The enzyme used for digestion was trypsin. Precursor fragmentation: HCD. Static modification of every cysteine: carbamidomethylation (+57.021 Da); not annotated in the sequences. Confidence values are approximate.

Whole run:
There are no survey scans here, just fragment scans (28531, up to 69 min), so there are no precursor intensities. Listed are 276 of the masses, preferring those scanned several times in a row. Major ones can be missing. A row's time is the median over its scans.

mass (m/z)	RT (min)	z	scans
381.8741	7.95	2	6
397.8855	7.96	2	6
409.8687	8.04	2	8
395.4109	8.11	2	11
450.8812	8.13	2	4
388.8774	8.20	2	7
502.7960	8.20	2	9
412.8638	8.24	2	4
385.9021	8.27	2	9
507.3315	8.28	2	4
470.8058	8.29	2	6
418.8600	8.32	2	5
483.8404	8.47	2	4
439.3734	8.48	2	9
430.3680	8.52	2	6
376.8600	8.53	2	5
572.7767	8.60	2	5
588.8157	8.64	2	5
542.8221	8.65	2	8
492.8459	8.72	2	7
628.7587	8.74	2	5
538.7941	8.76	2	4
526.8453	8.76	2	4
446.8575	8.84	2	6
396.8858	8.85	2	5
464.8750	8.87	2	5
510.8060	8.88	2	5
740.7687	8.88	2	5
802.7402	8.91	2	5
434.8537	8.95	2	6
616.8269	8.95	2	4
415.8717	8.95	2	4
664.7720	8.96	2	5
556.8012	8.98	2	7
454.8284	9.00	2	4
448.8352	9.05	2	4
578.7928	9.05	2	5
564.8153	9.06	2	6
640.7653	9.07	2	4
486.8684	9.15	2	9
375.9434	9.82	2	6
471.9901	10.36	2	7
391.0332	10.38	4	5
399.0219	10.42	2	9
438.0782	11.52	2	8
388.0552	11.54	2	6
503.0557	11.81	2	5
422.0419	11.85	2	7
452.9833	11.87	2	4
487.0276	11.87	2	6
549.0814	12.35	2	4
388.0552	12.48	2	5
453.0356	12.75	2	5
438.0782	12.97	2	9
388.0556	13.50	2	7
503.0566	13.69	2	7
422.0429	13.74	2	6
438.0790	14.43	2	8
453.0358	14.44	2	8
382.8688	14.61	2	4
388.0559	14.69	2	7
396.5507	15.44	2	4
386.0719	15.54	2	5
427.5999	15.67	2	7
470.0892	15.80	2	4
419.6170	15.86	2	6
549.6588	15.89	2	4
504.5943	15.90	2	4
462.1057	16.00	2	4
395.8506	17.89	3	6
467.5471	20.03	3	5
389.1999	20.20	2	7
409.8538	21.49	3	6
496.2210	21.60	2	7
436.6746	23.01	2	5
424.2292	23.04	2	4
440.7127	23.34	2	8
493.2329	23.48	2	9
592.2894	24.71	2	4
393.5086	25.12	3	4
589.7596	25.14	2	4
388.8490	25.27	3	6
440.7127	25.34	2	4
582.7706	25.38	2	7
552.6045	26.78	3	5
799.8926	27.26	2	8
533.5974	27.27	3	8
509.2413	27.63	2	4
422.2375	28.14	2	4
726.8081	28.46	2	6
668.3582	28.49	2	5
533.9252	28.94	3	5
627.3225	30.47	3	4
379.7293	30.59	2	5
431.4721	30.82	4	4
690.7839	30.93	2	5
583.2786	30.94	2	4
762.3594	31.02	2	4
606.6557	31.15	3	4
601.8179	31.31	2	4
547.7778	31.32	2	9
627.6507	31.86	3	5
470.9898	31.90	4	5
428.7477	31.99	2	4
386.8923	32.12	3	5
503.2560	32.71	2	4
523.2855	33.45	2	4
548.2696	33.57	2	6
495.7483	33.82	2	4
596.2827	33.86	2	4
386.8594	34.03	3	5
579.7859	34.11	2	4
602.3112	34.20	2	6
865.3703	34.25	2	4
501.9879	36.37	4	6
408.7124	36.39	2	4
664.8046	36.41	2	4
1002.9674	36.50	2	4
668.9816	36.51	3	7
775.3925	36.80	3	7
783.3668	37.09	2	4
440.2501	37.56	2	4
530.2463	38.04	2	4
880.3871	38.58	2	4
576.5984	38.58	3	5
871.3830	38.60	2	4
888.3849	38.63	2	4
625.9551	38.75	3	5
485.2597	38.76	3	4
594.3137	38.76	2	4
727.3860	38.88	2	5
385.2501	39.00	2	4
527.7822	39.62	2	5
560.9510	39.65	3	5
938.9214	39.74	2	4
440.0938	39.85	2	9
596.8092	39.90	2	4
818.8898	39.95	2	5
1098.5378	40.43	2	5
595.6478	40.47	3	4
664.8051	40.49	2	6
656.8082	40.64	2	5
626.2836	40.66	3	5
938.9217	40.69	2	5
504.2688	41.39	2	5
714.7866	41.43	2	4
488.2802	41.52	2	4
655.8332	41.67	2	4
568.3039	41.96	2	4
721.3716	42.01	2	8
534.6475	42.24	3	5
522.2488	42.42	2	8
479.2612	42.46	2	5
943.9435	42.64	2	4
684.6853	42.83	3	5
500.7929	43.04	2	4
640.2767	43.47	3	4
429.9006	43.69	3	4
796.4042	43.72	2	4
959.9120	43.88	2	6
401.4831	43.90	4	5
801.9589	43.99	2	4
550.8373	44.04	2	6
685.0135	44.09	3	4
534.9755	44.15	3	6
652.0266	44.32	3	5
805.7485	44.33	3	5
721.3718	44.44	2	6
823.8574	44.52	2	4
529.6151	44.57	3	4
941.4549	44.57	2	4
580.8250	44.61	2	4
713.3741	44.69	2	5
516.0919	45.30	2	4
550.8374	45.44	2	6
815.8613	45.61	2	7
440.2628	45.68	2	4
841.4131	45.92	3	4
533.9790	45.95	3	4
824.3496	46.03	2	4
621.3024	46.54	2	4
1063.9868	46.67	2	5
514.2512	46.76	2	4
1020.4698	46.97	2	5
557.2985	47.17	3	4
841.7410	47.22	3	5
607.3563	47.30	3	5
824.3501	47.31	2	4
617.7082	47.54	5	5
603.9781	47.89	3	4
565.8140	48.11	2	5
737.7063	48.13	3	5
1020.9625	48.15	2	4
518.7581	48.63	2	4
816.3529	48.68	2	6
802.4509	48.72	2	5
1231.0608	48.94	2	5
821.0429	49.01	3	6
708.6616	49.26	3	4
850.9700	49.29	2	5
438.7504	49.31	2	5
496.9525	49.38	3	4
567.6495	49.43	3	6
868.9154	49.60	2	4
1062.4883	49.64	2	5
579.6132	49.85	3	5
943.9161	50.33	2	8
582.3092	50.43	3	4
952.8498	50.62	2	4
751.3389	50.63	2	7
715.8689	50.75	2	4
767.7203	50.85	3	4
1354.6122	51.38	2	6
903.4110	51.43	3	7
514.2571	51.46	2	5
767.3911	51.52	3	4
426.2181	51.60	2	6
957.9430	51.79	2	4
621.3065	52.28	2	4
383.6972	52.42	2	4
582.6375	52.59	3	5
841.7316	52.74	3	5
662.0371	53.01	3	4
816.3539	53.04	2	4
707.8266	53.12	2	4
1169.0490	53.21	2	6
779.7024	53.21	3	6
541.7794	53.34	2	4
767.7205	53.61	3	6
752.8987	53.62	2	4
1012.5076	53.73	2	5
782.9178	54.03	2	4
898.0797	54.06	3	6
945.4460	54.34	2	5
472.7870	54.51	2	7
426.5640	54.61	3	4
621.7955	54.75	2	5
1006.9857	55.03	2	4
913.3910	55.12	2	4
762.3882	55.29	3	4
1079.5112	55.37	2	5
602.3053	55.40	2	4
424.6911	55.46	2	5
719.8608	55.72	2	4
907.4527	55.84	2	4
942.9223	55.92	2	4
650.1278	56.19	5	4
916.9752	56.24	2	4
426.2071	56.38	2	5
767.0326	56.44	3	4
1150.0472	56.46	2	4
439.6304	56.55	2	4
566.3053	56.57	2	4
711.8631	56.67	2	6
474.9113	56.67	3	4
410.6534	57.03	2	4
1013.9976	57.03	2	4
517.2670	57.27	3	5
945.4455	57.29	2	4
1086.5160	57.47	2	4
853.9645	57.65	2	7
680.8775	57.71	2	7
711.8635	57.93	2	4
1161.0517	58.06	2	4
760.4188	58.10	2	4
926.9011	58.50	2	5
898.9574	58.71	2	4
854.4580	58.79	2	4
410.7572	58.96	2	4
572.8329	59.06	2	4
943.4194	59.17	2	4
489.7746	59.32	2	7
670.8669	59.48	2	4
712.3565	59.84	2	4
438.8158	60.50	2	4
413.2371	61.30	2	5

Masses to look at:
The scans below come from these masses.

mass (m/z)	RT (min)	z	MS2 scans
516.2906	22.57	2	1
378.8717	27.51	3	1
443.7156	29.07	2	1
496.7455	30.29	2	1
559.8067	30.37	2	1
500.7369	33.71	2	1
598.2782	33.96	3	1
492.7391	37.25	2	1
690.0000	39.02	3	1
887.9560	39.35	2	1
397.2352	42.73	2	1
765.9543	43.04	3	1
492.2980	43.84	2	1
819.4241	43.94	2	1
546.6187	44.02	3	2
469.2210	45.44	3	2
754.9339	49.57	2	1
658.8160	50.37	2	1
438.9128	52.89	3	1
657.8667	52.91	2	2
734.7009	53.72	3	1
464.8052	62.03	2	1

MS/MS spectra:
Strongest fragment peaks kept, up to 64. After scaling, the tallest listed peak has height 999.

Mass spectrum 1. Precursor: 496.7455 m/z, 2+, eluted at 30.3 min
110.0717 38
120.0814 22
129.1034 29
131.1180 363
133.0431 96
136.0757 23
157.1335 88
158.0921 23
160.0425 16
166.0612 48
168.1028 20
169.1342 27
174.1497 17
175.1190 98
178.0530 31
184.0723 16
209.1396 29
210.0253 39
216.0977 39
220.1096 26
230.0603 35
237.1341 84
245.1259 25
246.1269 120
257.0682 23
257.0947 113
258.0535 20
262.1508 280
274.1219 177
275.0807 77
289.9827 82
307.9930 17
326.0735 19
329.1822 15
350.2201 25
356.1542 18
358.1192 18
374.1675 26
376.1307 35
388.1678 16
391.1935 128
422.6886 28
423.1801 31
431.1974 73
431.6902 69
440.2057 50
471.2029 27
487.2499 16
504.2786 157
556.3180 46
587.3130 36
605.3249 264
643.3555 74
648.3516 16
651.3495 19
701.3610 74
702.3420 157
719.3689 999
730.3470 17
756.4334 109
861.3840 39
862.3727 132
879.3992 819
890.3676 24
Putative peptide: ICNTLESR (99%)
Ion assignments:
* 133.0431 = imm C(cam)
* 158.0921 = y1-NH3
* 175.1190 = y1
* 216.0977 = internal-NT
* 245.1259 = y2-NH3
* 246.1269 = a2
* 262.1508 = y2
* 274.1219 = b2
* 275.0807 = internal-CN
* 329.1822 = internal-NTL
* 358.1192 = internal-CNT-H2O
* 374.1675 = y3-NH3
* 376.1307 = internal-CNT
* 388.1678 = b3
* 391.1935 = y3
* 431.1974 = y7-H2O^2
* 431.6902 = y7-NH3^2
* 440.2057 = y7^2
* 471.2029 = b4-H2O
* 487.2499 = y4-NH3
* 504.2786 = y4
* 587.3130 = y5-H2O
* 605.3249 = y5
* 701.3610 = y6-H2O
* 702.3420 = y6-NH3
* 719.3689 = y6
* 861.3840 = y7-H2O
* 862.3727 = y7-NH3
* 879.3992 = y7
Probably mixed in: VHLSPVAGGR [z=2] - b2 237.1341, b3 350.2201, y6 556.3180, y7 643.3555, y8 756.4334

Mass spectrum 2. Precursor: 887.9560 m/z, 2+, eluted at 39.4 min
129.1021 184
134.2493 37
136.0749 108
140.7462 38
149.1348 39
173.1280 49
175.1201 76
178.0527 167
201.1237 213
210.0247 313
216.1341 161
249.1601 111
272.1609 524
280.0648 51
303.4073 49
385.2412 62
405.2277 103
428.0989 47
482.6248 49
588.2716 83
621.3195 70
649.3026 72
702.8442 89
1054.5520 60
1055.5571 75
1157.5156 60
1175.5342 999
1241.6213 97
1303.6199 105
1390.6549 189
Putative peptide: SLAISKPTVNDEDMVR (99%)
Ion assignments:
* 173.1280 = a2
* 175.1201 = y1
* 201.1237 = b2
* 216.1341 = internal-SK
* 272.1609 = b3
* 385.2412 = b4
* 405.2277 = y3
* 588.2716 = y10^2
* 649.3026 = y5
* 1157.5156 = y10-H2O
* 1175.5342 = y10
* 1303.6199 = y11
* 1390.6549 = y12

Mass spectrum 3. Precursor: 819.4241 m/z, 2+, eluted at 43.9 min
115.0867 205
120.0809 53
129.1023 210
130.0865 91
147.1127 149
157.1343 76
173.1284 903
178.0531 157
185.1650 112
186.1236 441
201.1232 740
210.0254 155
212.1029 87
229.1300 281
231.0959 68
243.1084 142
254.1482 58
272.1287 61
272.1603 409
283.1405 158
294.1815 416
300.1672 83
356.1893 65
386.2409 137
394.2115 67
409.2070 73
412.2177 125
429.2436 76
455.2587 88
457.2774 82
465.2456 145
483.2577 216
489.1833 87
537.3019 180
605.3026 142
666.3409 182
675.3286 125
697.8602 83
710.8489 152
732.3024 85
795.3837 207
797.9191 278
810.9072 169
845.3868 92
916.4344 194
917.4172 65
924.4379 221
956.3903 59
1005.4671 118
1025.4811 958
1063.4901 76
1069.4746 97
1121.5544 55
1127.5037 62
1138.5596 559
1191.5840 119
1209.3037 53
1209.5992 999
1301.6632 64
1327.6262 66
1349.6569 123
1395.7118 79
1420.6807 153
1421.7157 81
Putative peptide: SIARAITEEEKDFK as its M+1 isotope (90%)
Ion assignments:
* 120.0809 = imm F
* 129.1023 = y1-H2O
* 130.0865 = y1-NH3
* 147.1127 = y1
* 173.1284 = a2
* 201.1232 = b2
* 231.0959 = internal-TE
* 254.1482 = b3-H2O
* 272.1603 = b3
* 294.1815 = y2
* 409.2070 = y3
* 489.1833 = internal-TEEE
* 537.3019 = y4
* 605.3026 = y10^2
* 666.3409 = y5
* 795.3837 = y6
* 924.4379 = y7
* 1025.4811 = y8
* 1138.5596 = y9
* 1191.5840 = y10-H2O
* 1209.5992 = y10

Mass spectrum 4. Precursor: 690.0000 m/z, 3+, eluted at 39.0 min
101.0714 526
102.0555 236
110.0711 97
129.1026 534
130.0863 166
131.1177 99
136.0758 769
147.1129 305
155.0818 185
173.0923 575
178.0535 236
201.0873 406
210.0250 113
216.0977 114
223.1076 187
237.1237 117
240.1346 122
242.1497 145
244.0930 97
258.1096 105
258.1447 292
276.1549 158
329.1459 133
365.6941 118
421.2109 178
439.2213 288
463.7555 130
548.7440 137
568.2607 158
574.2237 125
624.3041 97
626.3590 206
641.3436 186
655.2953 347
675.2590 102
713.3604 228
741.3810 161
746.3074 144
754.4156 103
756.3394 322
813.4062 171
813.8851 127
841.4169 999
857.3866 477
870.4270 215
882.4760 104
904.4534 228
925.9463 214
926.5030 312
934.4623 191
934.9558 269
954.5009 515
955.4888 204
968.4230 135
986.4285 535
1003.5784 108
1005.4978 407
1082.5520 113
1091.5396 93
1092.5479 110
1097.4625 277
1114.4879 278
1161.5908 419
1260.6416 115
Putative peptide: AEQIRDQIQETTSEYEK (99%)
Ion assignments:
* 101.0714 = imm Q
* 102.0555 = imm E
* 129.1026 = y1-H2O
* 130.0863 = y1-NH3
* 136.0758 = imm Y
* 147.1129 = y1
* 173.0923 = a2
* 201.0873 = b2
* 216.0977 = internal-DQ-CO
* 242.1497 = internal-QI
* 244.0930 = internal-DQ
* 258.1096 = internal-EQ
* 258.1447 = y2-H2O
* 276.1549 = y2
* 329.1459 = b3
* 421.2109 = b7^2
* 439.2213 = y3
* 548.7440 = y9-H2O^2
* 568.2607 = y4
* 655.2953 = y5
* 713.3604 = b6
* 756.3394 = y6
* 813.8851 = y13^2
* 841.4169 = b7
* 857.3866 = y7
* 870.4270 = y14^2
* 925.9463 = y15-NH3^2
* 926.5030 = a8
* 934.4623 = y15^2
* 934.9558 = y15^2 M+1
* 954.5009 = b8
* 968.4230 = y8-H2O
* 986.4285 = y8
* 1082.5520 = b9
* 1097.4625 = y9-NH3
* 1114.4879 = y9

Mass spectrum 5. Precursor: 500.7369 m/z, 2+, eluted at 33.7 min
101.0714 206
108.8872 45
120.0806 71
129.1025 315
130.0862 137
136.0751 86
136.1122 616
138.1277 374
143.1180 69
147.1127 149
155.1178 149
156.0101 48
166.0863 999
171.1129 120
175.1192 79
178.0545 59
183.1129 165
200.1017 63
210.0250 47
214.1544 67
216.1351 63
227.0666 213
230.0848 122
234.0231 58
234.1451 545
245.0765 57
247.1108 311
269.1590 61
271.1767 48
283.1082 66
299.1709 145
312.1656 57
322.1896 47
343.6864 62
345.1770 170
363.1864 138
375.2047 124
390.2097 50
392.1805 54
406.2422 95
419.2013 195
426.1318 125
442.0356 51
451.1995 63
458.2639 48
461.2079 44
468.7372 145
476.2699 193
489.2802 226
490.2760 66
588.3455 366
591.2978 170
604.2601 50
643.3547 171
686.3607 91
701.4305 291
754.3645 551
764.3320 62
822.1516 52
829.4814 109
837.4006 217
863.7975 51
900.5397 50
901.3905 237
Putative peptide: VM(ox)YDIESK (75%); alternatively VM(ox)YDLESK (25%)
Ion assignments (first sequence):
* 129.1025 = y1-H2O
* 130.0862 = y1-NH3
* 136.0751 = imm Y
* 147.1127 = y1
* 183.1129 = b2-CH4SO
* 216.1351 = y2-H2O
* 234.1451 = y2
* 247.1108 = b2
* 345.1770 = y3-H2O
* 363.1864 = y3
* 392.1805 = internal-YDI
* 419.2013 = y7-CH4SO^2
* 426.1318 = internal-M(ox)YD
* 451.1995 = y7^2
* 458.2639 = y4-H2O
* 468.7372 = parent-CH4SO^2
* 476.2699 = y4
* 591.2978 = y5
* 754.3645 = y6
* 837.4006 = y7-CH4SO
* 901.3905 = y7

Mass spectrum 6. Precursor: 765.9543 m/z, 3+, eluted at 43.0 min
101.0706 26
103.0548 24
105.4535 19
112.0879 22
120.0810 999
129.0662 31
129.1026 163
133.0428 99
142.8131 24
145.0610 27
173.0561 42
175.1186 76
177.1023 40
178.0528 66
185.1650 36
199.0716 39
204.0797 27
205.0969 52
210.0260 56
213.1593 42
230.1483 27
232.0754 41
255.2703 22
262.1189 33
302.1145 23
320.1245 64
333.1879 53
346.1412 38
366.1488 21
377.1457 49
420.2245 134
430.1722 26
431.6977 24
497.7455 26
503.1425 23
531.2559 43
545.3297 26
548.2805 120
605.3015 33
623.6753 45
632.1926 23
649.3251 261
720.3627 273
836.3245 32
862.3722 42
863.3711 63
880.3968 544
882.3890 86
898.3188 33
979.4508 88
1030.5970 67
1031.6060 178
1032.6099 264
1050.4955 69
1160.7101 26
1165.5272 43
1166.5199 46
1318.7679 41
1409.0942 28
Putative peptide: no peptide assigned

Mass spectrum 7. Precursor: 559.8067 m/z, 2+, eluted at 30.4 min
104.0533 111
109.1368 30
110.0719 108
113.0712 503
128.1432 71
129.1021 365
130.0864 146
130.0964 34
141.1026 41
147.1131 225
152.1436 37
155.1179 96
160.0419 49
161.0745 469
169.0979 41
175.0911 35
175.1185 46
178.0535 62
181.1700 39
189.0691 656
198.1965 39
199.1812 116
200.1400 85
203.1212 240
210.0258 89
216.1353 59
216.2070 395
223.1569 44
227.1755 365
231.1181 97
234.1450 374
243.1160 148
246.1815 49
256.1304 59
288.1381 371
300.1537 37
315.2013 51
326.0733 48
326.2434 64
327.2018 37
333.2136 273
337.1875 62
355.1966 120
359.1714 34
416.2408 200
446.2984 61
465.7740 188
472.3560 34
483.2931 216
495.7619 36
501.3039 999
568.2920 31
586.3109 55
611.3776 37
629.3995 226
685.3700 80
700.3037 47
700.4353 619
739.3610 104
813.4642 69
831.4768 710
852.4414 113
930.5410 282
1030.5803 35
Putative peptide: GMVMAKPGTVK (99%)
Ion assignments:
* 104.0533 = imm M
* 129.1021 = y1-H2O
* 130.0864 = y1-NH3
* 147.1131 = y1
* 161.0745 = a2
* 189.0691 = b2
* 200.1400 = internal-AK
* 203.1212 = internal-MV-CO
* 231.1181 = internal-MV
* 246.1815 = y2
* 256.1304 = internal-PGT
* 288.1381 = b3
* 315.2013 = y6^2
* 355.1966 = internal-PGTV
* 416.2408 = y8^2
* 465.7740 = y9^2
* 483.2931 = y5-H2O
* 501.3039 = y5
* 629.3995 = y6
* 700.4353 = y7
* 813.4642 = y8-H2O
* 831.4768 = y8
* 930.5410 = y9

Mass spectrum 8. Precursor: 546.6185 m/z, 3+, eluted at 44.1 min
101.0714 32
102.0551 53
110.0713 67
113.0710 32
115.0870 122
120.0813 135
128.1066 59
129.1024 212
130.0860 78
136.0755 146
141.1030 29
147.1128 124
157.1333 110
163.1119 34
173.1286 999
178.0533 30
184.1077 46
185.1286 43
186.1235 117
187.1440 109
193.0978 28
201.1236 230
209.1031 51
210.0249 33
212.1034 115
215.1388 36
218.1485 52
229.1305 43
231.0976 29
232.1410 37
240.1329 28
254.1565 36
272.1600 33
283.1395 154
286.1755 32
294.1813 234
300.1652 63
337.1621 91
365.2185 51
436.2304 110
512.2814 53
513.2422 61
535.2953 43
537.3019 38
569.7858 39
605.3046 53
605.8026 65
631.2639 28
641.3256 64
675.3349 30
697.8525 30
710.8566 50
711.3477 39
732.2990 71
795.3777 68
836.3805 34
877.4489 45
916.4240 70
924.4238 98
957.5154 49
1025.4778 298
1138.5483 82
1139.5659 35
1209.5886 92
Putative peptide: SIARAITEEEKDFK as its M+1 isotope (90%)
Ion assignments:
* 102.0551 = imm E
* 120.0813 = imm F
* 129.1024 = y1-H2O
* 130.0860 = y1-NH3
* 147.1128 = y1
* 157.1333 = internal-IA-CO
* 173.1286 = a2
* 185.1286 = internal-IA
* 187.1440 = internal-IT-CO
* 201.1236 = b2
* 215.1388 = internal-IT
* 231.0976 = internal-TE
* 272.1600 = b3
* 286.1755 = internal-AIT
* 294.1813 = y2
* 513.2422 = y8^2
* 537.3019 = y4
* 569.7858 = y9^2
* 605.3046 = y10^2
* 605.8026 = y10^2 M+1
* 795.3777 = y6
* 924.4238 = y7
* 1025.4778 = y8
* 1138.5483 = y9
* 1209.5886 = y10

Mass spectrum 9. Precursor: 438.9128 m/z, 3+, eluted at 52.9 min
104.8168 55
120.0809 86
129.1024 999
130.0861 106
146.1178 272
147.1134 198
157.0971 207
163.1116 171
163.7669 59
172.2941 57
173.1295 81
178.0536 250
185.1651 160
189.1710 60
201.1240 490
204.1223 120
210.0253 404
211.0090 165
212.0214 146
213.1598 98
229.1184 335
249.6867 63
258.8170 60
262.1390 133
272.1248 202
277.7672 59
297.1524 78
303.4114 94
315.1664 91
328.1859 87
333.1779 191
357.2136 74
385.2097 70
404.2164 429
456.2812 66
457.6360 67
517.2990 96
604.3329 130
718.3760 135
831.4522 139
Putative peptide: GVDLVLNSLAADK (99%)
Ion assignments:
* 129.1024 = a2
* 130.0861 = y1-NH3
* 147.1134 = y1
* 157.0971 = b2
* 173.1295 = internal-SL-CO
* 185.1651 = internal-LV-CO
* 201.1240 = internal-SL
* 213.1598 = internal-LV
* 229.1184 = internal-DL
* 262.1390 = y2
* 272.1248 = b3
* 315.1664 = y3-H2O
* 328.1859 = internal-VDL
* 333.1779 = y3
* 357.2136 = a4
* 385.2097 = b4
* 404.2164 = y4
* 517.2990 = y5
* 604.3329 = y6
* 718.3760 = y7
* 831.4522 = y8

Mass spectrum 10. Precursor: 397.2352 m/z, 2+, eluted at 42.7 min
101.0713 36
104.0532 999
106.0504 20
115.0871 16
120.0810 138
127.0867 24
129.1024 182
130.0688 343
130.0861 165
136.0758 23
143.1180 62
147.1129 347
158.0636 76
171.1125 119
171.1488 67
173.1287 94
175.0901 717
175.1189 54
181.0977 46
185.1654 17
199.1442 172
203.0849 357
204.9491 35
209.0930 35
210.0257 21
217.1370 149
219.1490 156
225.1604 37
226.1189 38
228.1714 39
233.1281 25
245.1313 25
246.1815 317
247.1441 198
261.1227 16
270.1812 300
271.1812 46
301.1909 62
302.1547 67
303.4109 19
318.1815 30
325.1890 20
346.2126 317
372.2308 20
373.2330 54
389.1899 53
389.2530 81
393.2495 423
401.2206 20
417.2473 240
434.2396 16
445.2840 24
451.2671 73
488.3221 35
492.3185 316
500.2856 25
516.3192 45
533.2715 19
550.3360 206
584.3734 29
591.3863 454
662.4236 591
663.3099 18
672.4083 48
Putative peptide: MAVVFVK (99%)
Ion assignments:
* 104.0532 = imm M
* 120.0810 = imm F
* 129.1024 = y1-H2O
* 130.0861 = y1-NH3
* 143.1180 = internal-AV-CO
* 147.1129 = y1
* 171.1125 = internal-AV
* 171.1488 = internal-VV-CO
* 175.0901 = a2
* 199.1442 = internal-VV
* 203.0849 = b2
* 219.1490 = internal-VF-CO
* 228.1714 = y2-H2O
* 246.1815 = y2
* 247.1441 = internal-VF
* 270.1812 = internal-AVV
* 302.1547 = b3
* 346.2126 = internal-VVF
* 393.2495 = y3
* 401.2206 = b4
* 417.2473 = internal-AVVF
* 445.2840 = internal-VVFV
* 492.3185 = y4
* 591.3863 = y5
* 662.4236 = y6

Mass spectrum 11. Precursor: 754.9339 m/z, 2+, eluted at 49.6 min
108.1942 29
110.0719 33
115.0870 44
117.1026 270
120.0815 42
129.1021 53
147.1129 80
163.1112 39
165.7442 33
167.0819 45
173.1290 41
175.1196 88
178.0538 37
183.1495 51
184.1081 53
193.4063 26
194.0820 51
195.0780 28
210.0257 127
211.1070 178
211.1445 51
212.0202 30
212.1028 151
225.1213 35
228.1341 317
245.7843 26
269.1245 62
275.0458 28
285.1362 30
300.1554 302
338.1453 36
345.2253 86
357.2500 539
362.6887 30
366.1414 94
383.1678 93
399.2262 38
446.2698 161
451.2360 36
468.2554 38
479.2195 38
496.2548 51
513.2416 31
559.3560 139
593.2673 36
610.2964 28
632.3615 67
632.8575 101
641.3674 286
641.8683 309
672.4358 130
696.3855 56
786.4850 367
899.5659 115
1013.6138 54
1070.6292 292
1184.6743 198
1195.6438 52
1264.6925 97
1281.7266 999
Putative peptide: VQPNGNINLLTGIR (99%)
Ion assignments:
* 175.1196 = y1
* 184.1081 = internal-PN-CO
* 211.1070 = b2-NH3
* 212.1028 = internal-PN
* 228.1341 = b2
* 269.1245 = internal-PNG
* 345.2253 = y3
* 383.1678 = internal-PNGN
* 446.2698 = y4
* 468.2554 = a5
* 479.2195 = b5-NH3
* 496.2548 = b5
* 559.3560 = y5
* 593.2673 = b6-NH3
* 610.2964 = b6
* 632.3615 = y12-H2O^2
* 632.8575 = y12-NH3^2
* 641.3674 = y12^2
* 641.8683 = y12^2 M+1
* 672.4358 = y6
* 696.3855 = y13-H2O^2
* 786.4850 = y7
* 899.5659 = y8
* 1013.6138 = y9
* 1070.6292 = y10
* 1184.6743 = y11
* 1264.6925 = y12-NH3
* 1281.7266 = y12

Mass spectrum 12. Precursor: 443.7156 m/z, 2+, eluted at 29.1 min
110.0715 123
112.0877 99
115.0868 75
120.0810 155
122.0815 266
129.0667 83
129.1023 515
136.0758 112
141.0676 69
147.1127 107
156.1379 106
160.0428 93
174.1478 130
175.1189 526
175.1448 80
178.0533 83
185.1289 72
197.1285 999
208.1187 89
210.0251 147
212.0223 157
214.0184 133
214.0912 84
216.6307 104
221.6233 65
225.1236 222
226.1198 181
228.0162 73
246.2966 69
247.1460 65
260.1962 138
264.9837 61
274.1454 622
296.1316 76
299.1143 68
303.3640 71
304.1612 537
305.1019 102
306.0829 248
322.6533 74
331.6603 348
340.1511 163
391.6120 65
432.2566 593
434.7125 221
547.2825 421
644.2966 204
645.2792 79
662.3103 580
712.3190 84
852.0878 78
Putative peptide: (pyro)-QLDDKER (99%)
Ion assignments:
* 112.0877 = imm R-NH3
* 175.1189 = y1
* 197.1285 = a2
* 225.1236 = b2
* 274.1454 = y4^2
* 304.1612 = y2
* 322.6533 = y5-H2O^2
* 331.6603 = y5^2
* 340.1511 = b3
* 432.2566 = y3
* 434.7125 = parent-H2O^2
* 547.2825 = y4
* 644.2966 = y5-H2O
* 645.2792 = y5-NH3
* 662.3103 = y5
* 712.3190 = b6

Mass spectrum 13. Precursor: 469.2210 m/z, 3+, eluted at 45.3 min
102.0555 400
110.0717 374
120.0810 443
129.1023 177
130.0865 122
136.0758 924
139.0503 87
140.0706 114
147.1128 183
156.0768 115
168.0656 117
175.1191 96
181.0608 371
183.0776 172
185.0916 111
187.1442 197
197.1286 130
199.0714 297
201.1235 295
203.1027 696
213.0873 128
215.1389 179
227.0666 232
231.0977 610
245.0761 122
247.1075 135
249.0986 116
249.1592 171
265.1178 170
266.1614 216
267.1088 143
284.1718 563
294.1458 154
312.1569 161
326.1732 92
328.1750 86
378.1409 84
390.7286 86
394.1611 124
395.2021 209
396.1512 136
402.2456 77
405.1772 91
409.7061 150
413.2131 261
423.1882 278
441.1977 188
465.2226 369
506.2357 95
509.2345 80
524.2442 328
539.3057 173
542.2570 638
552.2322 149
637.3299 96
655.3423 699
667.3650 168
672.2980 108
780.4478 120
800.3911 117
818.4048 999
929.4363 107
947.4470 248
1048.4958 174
Putative peptide: EDLTEYLEEHK (99%)
Ion assignments:
* 102.0555 = a1
* 110.0717 = imm H
* 129.1023 = y1-H2O
* 130.0865 = y1-NH3
* 136.0758 = imm Y
* 147.1128 = y1
* 187.1442 = internal-LT-CO
* 197.1286 = internal-LT-H2O
* 203.1027 = internal-TE-CO
* 213.0873 = internal-TE-H2O
* 215.1389 = internal-LT
* 227.0666 = b2-H2O
* 231.0977 = internal-TE
* 245.0761 = b2
* 249.0986 = internal-EH-H2O
* 266.1614 = y2-H2O
* 267.1088 = internal-EH
* 284.1718 = y2
* 328.1750 = y5^2
* 378.1409 = internal-EEH-H2O
* 394.1611 = internal-TEY
* 395.2021 = y3-H2O
* 396.1512 = internal-EEH
* 409.7061 = y6^2
* 413.2131 = y3
* 441.1977 = b4-H2O
* 465.2226 = y7-H2O^2
* 509.2345 = internal-LEEH
* 524.2442 = y4-H2O
* 542.2570 = y4
* 637.3299 = y5-H2O
* 655.3423 = y5
* 800.3911 = y6-H2O
* 818.4048 = y6
* 929.4363 = y7-H2O
* 947.4470 = y7
* 1048.4958 = y8

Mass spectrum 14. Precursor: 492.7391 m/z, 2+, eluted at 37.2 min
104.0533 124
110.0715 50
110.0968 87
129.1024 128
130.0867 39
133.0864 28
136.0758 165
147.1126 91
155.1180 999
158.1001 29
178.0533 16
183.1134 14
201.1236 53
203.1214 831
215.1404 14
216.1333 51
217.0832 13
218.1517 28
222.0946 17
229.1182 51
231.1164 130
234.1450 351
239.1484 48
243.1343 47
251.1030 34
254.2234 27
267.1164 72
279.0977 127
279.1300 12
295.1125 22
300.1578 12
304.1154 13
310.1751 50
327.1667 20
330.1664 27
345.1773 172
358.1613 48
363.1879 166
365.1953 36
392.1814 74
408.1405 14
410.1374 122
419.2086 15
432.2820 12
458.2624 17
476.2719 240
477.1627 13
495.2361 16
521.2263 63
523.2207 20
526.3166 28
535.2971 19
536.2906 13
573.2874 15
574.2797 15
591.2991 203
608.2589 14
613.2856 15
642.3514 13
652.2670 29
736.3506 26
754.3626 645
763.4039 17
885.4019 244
Putative peptide: VMYDIESK (75%); alternatively VMYDLESK (25%)
Ion assignments (first sequence):
* 104.0533 = imm M
* 129.1024 = y1-H2O
* 130.0867 = y1-NH3
* 136.0758 = imm Y
* 147.1126 = y1
* 201.1236 = internal-DI-CO
* 203.1214 = a2
* 215.1404 = internal-IE-CO
* 216.1333 = y2-H2O
* 217.0832 = internal-ES
* 229.1182 = internal-DI
* 231.1164 = b2
* 234.1450 = y2
* 243.1343 = internal-IE
* 251.1030 = internal-YD-CO
* 267.1164 = internal-MY-CO
* 279.0977 = internal-YD
* 295.1125 = internal-MY
* 330.1664 = internal-IES
* 345.1773 = y3-H2O
* 358.1613 = internal-DIE
* 363.1879 = y3
* 392.1814 = internal-YDI
* 410.1374 = internal-MYD
* 458.2624 = y4-H2O
* 476.2719 = y4
* 521.2263 = internal-YDIE
* 523.2207 = internal-MYDI
* 573.2874 = y5-H2O
* 591.2991 = y5
* 736.3506 = y6-H2O
* 754.3626 = y6
* 885.4019 = y7

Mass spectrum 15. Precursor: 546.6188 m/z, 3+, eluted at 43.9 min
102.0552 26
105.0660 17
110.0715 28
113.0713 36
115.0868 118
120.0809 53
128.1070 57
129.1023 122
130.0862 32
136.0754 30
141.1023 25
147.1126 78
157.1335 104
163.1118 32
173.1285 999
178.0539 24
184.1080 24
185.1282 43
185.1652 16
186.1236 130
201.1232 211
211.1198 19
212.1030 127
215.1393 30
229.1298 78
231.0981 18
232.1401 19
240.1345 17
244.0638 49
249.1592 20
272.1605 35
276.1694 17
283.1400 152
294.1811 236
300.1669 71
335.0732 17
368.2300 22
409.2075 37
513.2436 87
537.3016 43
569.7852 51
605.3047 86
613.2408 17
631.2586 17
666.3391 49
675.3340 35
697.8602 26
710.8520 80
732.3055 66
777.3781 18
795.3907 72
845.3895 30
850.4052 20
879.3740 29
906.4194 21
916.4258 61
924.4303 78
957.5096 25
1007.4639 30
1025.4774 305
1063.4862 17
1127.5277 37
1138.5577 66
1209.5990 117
Putative peptide: SIARAITEEEKDFK as its M+1 isotope (90%)
Ion assignments:
* 102.0552 = imm E
* 120.0809 = imm F
* 129.1023 = y1-H2O
* 130.0862 = y1-NH3
* 147.1126 = y1
* 157.1335 = internal-IA-CO
* 173.1285 = a2
* 185.1282 = internal-IA
* 201.1232 = b2
* 215.1393 = internal-IT
* 231.0981 = internal-TE
* 272.1605 = b3
* 276.1694 = y2-H2O
* 294.1811 = y2
* 409.2075 = y3
* 513.2436 = y8^2
* 537.3016 = y4
* 569.7852 = y9^2
* 605.3047 = y10^2
* 666.3391 = y5
* 777.3781 = y6-H2O
* 795.3907 = y6
* 906.4194 = y7-H2O
* 924.4303 = y7
* 1007.4639 = y8-H2O
* 1025.4774 = y8
* 1138.5577 = y9
* 1209.5990 = y10

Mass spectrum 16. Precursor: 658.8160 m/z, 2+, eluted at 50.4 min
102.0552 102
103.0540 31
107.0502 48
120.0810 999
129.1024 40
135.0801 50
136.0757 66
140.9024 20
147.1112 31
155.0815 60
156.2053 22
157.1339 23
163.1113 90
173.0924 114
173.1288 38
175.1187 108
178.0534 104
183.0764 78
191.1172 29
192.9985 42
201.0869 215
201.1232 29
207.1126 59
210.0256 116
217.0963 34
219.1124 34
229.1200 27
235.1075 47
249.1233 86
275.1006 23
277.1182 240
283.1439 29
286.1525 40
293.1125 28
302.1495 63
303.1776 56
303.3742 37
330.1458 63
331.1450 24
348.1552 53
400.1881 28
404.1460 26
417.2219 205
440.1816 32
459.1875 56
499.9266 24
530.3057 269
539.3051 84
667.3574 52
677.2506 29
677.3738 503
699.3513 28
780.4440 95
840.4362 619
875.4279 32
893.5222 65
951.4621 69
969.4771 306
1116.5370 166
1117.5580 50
Putative peptide: EAFEYFINQR (99%)
Ion assignments:
* 102.0552 = a1
* 120.0810 = imm F
* 136.0757 = imm Y
* 173.0924 = a2
* 175.1187 = y1
* 183.0764 = b2-H2O
* 191.1172 = internal-AF-CO
* 201.0869 = b2
* 219.1124 = internal-AF
* 249.1233 = internal-FE-CO
* 275.1006 = internal-EY-H2O
* 277.1182 = internal-FE
* 286.1525 = y2-NH3
* 293.1125 = internal-EY
* 303.1776 = y2
* 330.1458 = b3-H2O
* 348.1552 = b3
* 417.2219 = y3
* 440.1816 = internal-FEY
* 459.1875 = b4-H2O
* 530.3057 = y4
* 677.3738 = y5
* 840.4362 = y6
* 951.4621 = y7-H2O
* 969.4771 = y7
* 1116.5370 = y8

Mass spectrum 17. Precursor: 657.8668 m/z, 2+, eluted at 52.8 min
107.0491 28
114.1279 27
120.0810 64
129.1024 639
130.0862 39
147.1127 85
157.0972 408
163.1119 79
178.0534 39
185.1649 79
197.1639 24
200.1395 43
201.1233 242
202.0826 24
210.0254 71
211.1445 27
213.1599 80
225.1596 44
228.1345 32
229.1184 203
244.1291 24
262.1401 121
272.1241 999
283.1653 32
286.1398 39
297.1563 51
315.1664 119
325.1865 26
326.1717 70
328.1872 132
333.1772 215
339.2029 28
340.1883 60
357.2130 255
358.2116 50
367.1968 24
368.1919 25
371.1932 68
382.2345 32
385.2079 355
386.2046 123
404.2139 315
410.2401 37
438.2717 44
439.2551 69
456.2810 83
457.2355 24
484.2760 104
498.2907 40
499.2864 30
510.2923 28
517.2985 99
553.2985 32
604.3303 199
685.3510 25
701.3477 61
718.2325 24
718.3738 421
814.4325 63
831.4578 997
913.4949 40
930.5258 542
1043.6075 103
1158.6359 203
Same neutral mass as scan 9, in a different charge state and at about the same time. The peaks in common include scan 9's y1, y2, y3, y4, y5, y6, y7 and y8.
Putative peptide: GVDLVLNSLAADK (99%)
Ion assignments:
* 129.1024 = a2
* 130.0862 = y1-NH3
* 147.1127 = y1
* 157.0972 = b2
* 185.1649 = internal-LV-CO
* 200.1395 = internal-LN-CO
* 201.1233 = internal-SL
* 202.0826 = internal-NS
* 213.1599 = internal-LV
* 228.1345 = internal-LN
* 229.1184 = internal-DL
* 244.1291 = a3
* 262.1401 = y2
* 272.1241 = b3
* 315.1664 = y3-H2O
* 328.1872 = internal-VDL
* 333.1772 = y3
* 357.2130 = a4
* 367.1968 = b4-H2O
* 371.1932 = internal-LAAD
* 385.2079 = b4
* 386.2046 = y4-H2O
* 404.2139 = y4
* 456.2810 = a5
* 484.2760 = b5
* 499.2864 = y5-H2O
* 517.2985 = y5
* 604.3303 = y6
* 701.3477 = y7-NH3
* 718.3738 = y7
* 814.4325 = y8-NH3
* 831.4578 = y8
* 913.4949 = y9-NH3
* 930.5258 = y9
* 1043.6075 = y10
* 1158.6359 = y11

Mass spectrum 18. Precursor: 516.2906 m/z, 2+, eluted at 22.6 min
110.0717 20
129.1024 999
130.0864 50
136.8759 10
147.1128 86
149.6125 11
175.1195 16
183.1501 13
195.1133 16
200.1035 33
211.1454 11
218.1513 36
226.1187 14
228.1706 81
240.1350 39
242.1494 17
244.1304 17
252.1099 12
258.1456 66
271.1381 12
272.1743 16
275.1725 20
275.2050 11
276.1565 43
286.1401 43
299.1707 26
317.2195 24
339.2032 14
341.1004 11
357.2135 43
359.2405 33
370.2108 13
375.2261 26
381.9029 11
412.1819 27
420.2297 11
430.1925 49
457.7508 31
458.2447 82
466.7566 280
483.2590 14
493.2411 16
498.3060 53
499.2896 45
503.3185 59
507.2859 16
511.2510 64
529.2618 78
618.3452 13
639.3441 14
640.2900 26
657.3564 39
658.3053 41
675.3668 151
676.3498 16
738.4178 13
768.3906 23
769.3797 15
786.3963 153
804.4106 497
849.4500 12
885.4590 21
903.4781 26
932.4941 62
Putative peptide: VKEGDKVEK (99%)
Ion assignments:
* 129.1024 = y1-H2O
* 130.0864 = y1-NH3
* 147.1128 = y1
* 211.1454 = b2-NH3
* 228.1706 = b2
* 244.1304 = internal-DK
* 258.1456 = y2-H2O
* 276.1565 = y2
* 339.2032 = b3-H2O
* 357.2135 = b3
* 375.2261 = y3
* 430.1925 = internal-KEGD
* 457.7508 = y8-H2O^2
* 458.2447 = y8-NH3^2
* 466.7566 = y8^2
* 503.3185 = y4
* 507.2859 = parent-H2O^2
* 511.2510 = b5-H2O
* 529.2618 = b5
* 618.3452 = y5
* 639.3441 = b6-H2O
* 657.3564 = b6
* 675.3668 = y6
* 738.4178 = b7-H2O
* 786.3963 = y7-H2O
* 804.4106 = y7
* 885.4590 = b8

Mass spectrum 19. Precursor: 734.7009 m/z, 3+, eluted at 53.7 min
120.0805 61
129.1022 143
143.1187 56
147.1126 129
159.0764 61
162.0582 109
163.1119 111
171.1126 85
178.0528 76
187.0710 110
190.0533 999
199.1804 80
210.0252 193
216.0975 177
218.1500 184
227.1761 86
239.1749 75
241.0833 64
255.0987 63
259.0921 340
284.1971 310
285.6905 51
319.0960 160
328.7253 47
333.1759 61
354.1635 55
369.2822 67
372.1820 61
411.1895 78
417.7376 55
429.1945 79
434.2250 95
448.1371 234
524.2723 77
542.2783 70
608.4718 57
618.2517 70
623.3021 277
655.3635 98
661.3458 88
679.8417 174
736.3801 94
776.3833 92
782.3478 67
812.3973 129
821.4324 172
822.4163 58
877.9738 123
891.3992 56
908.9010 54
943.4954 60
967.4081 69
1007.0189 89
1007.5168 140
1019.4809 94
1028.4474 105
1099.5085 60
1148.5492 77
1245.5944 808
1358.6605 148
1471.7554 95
Putative peptide: (ac)-M(ox)EEIGIILPEKDDQVTDAK (99%)
Ion assignments:
* 129.1022 = y1-H2O
* 143.1187 = internal-IG-CO
* 147.1126 = y1
* 159.0764 = internal-DA-CO
* 162.0582 = a1
* 171.1126 = internal-IG
* 187.0710 = internal-DA
* 190.0533 = b1
* 199.1804 = internal-II-CO
* 218.1500 = y2
* 227.1761 = internal-II
* 241.0833 = internal-EE-H2O
* 255.0987 = b2-CH4SO
* 259.0921 = internal-EE
* 284.1971 = internal-IGI
* 319.0960 = b2
* 333.1759 = y3
* 429.1945 = internal-EEIG
* 434.2250 = y4
* 448.1371 = b3
* 618.2517 = b5
* 623.3021 = y11^2
* 661.3458 = y6
* 679.8417 = y12^2
* 736.3801 = y13^2
* 776.3833 = y7
* 821.4324 = y15^2
* 877.9738 = y16^2
* 891.3992 = y8
* 1007.0189 = y18^2
* 1007.5168 = y18^2 M+1
* 1019.4809 = y9
* 1148.5492 = y10
* 1245.5944 = y11
* 1358.6605 = y12
* 1471.7554 = y13

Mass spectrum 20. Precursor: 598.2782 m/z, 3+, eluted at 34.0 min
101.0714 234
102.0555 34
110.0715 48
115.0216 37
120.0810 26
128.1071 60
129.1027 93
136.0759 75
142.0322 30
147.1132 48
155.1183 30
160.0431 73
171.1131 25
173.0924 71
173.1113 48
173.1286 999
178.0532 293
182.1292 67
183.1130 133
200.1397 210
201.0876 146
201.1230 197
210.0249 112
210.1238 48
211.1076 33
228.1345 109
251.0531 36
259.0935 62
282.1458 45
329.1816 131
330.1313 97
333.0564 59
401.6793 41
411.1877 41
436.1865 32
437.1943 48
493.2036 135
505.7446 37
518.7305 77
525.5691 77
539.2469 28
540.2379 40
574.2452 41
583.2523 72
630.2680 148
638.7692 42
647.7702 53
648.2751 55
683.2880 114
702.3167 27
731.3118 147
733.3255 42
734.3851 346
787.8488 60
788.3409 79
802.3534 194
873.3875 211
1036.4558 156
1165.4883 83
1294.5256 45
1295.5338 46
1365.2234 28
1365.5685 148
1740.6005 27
Putative peptide: TVQVAEEYAATHGCEK (99%)
Ion assignments:
* 101.0714 = imm Q
* 102.0555 = imm E
* 110.0715 = imm H
* 129.1027 = y1-H2O
* 136.0759 = imm Y
* 147.1132 = y1
* 171.1131 = internal-VA
* 173.0924 = internal-AT
* 173.1286 = a2
* 183.1130 = b2-H2O
* 200.1397 = internal-VQ-CO
* 201.0876 = internal-AE
* 201.1230 = b2
* 228.1345 = internal-VQ
* 259.0935 = internal-EE
* 329.1816 = b3
* 330.1313 = internal-AEE
* 401.6793 = y7^2
* 436.1865 = y3
* 437.1943 = y8^2
* 493.2036 = y4
* 518.7305 = y9^2
* 574.2452 = y10-H2O^2
* 583.2523 = y10^2
* 630.2680 = y5
* 638.7692 = y11-H2O^2
* 647.7702 = y11^2
* 648.2751 = y11^2 M+1
* 683.2880 = y12^2
* 731.3118 = y6
* 787.8488 = y14-H2O^2
* 788.3409 = y14-NH3^2
* 802.3534 = y7
* 873.3875 = y8
* 1036.4558 = y9
* 1165.4883 = y10
* 1294.5256 = y11
* 1295.5338 = y11 M+1
* 1365.5685 = y12

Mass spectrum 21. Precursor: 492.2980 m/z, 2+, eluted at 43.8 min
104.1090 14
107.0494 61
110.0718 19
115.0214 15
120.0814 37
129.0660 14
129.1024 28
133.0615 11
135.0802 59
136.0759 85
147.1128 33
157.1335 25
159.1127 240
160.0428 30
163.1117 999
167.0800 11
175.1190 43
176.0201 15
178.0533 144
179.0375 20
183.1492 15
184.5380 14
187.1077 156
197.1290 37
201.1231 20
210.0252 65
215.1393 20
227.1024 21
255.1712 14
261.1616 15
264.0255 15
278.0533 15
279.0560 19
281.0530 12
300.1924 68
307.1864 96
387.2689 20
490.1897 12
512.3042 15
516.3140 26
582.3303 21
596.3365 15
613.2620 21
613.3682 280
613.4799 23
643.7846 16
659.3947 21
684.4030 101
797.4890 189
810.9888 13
Putative peptide: SVLAPELVR (99%)
Ion assignments:
* 159.1127 = a2
* 175.1190 = y1
* 187.1077 = b2
* 300.1924 = b3
* 307.1864 = y5^2
* 387.2689 = y3
* 516.3140 = y4
* 596.3365 = y5-NH3
* 613.3682 = y5
* 684.4030 = y6
* 797.4890 = y7

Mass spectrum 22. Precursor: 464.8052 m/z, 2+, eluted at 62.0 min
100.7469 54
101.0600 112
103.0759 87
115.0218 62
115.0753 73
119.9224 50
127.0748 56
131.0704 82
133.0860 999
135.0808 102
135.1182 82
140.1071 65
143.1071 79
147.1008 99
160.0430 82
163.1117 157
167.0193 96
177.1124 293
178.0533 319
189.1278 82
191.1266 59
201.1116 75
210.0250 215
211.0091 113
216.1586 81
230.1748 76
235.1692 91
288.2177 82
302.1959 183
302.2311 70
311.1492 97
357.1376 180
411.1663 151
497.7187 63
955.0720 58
Putative peptide: no peptide assigned

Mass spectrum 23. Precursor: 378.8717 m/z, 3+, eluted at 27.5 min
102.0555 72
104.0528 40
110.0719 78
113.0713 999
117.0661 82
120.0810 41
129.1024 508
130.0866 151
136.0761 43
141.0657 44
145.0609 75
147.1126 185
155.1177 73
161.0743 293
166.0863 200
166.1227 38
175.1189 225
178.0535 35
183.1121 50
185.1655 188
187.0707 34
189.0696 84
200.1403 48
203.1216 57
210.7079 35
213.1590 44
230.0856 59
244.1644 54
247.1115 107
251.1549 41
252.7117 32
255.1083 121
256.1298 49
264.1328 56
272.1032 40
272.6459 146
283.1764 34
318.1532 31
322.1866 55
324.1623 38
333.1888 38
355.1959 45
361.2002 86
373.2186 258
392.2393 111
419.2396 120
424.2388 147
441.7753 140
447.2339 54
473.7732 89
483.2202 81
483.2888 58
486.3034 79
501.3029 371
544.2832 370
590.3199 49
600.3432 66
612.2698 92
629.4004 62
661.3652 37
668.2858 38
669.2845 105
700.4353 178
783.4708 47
Against scan 7, this peptide measures about 15.99 Da heavier. Recurring here: scan 7's b2, y1, y5, y6 and y7. Moved by the same mass, divided by the ion's charge: that scan's y8^2 to 424.2388, y9^2 to 473.7732.
Putative peptide: GMVM(ox)AKPGTVK (99%)
Ion assignments:
* 104.0528 = imm M
* 129.1024 = y1-H2O
* 130.0866 = y1-NH3
* 147.1126 = y1
* 161.0743 = a2
* 189.0696 = b2
* 251.1549 = y5^2
* 256.1298 = internal-PGT
* 283.1764 = internal-KPG
* 355.1959 = internal-PGTV
* 392.2393 = y8-CH4SO^2
* 424.2388 = y8^2
* 441.7753 = y9-CH4SO^2
* 473.7732 = y9^2
* 483.2888 = y5-H2O
* 501.3029 = y5
* 629.4004 = y6
* 700.4353 = y7
* 783.4708 = y8-CH4SO

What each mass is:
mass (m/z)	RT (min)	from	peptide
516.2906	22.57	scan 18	VKEGDKVEK
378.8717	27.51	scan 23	GMVM(ox)AKPGTVK
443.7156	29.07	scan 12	(pyro)-QLDDKER
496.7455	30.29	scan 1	ICNTLESR
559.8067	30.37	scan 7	GMVMAKPGTVK
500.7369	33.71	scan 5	VM(ox)YDIESK (I or L uncertain)
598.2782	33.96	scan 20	TVQVAEEYAATHGCEK
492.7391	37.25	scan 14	VMYDIESK (I or L uncertain)
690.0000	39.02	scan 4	AEQIRDQIQETTSEYEK
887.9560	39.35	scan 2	SLAISKPTVNDEDMVR
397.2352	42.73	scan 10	MAVVFVK
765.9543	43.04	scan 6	not assigned
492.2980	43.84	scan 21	SVLAPELVR
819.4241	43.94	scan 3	SIARAITEEEKDFK as its M+1 isotope
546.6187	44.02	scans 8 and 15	SIARAITEEEKDFK as its M+1 isotope
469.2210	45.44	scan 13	EDLTEYLEEHK
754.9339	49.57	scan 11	VQPNGNINLLTGIR
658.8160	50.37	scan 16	EAFEYFINQR
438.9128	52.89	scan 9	GVDLVLNSLAADK
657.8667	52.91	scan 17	GVDLVLNSLAADK
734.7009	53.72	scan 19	(ac)-M(ox)EEIGIILPEKDDQVTDAK
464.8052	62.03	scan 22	not assigned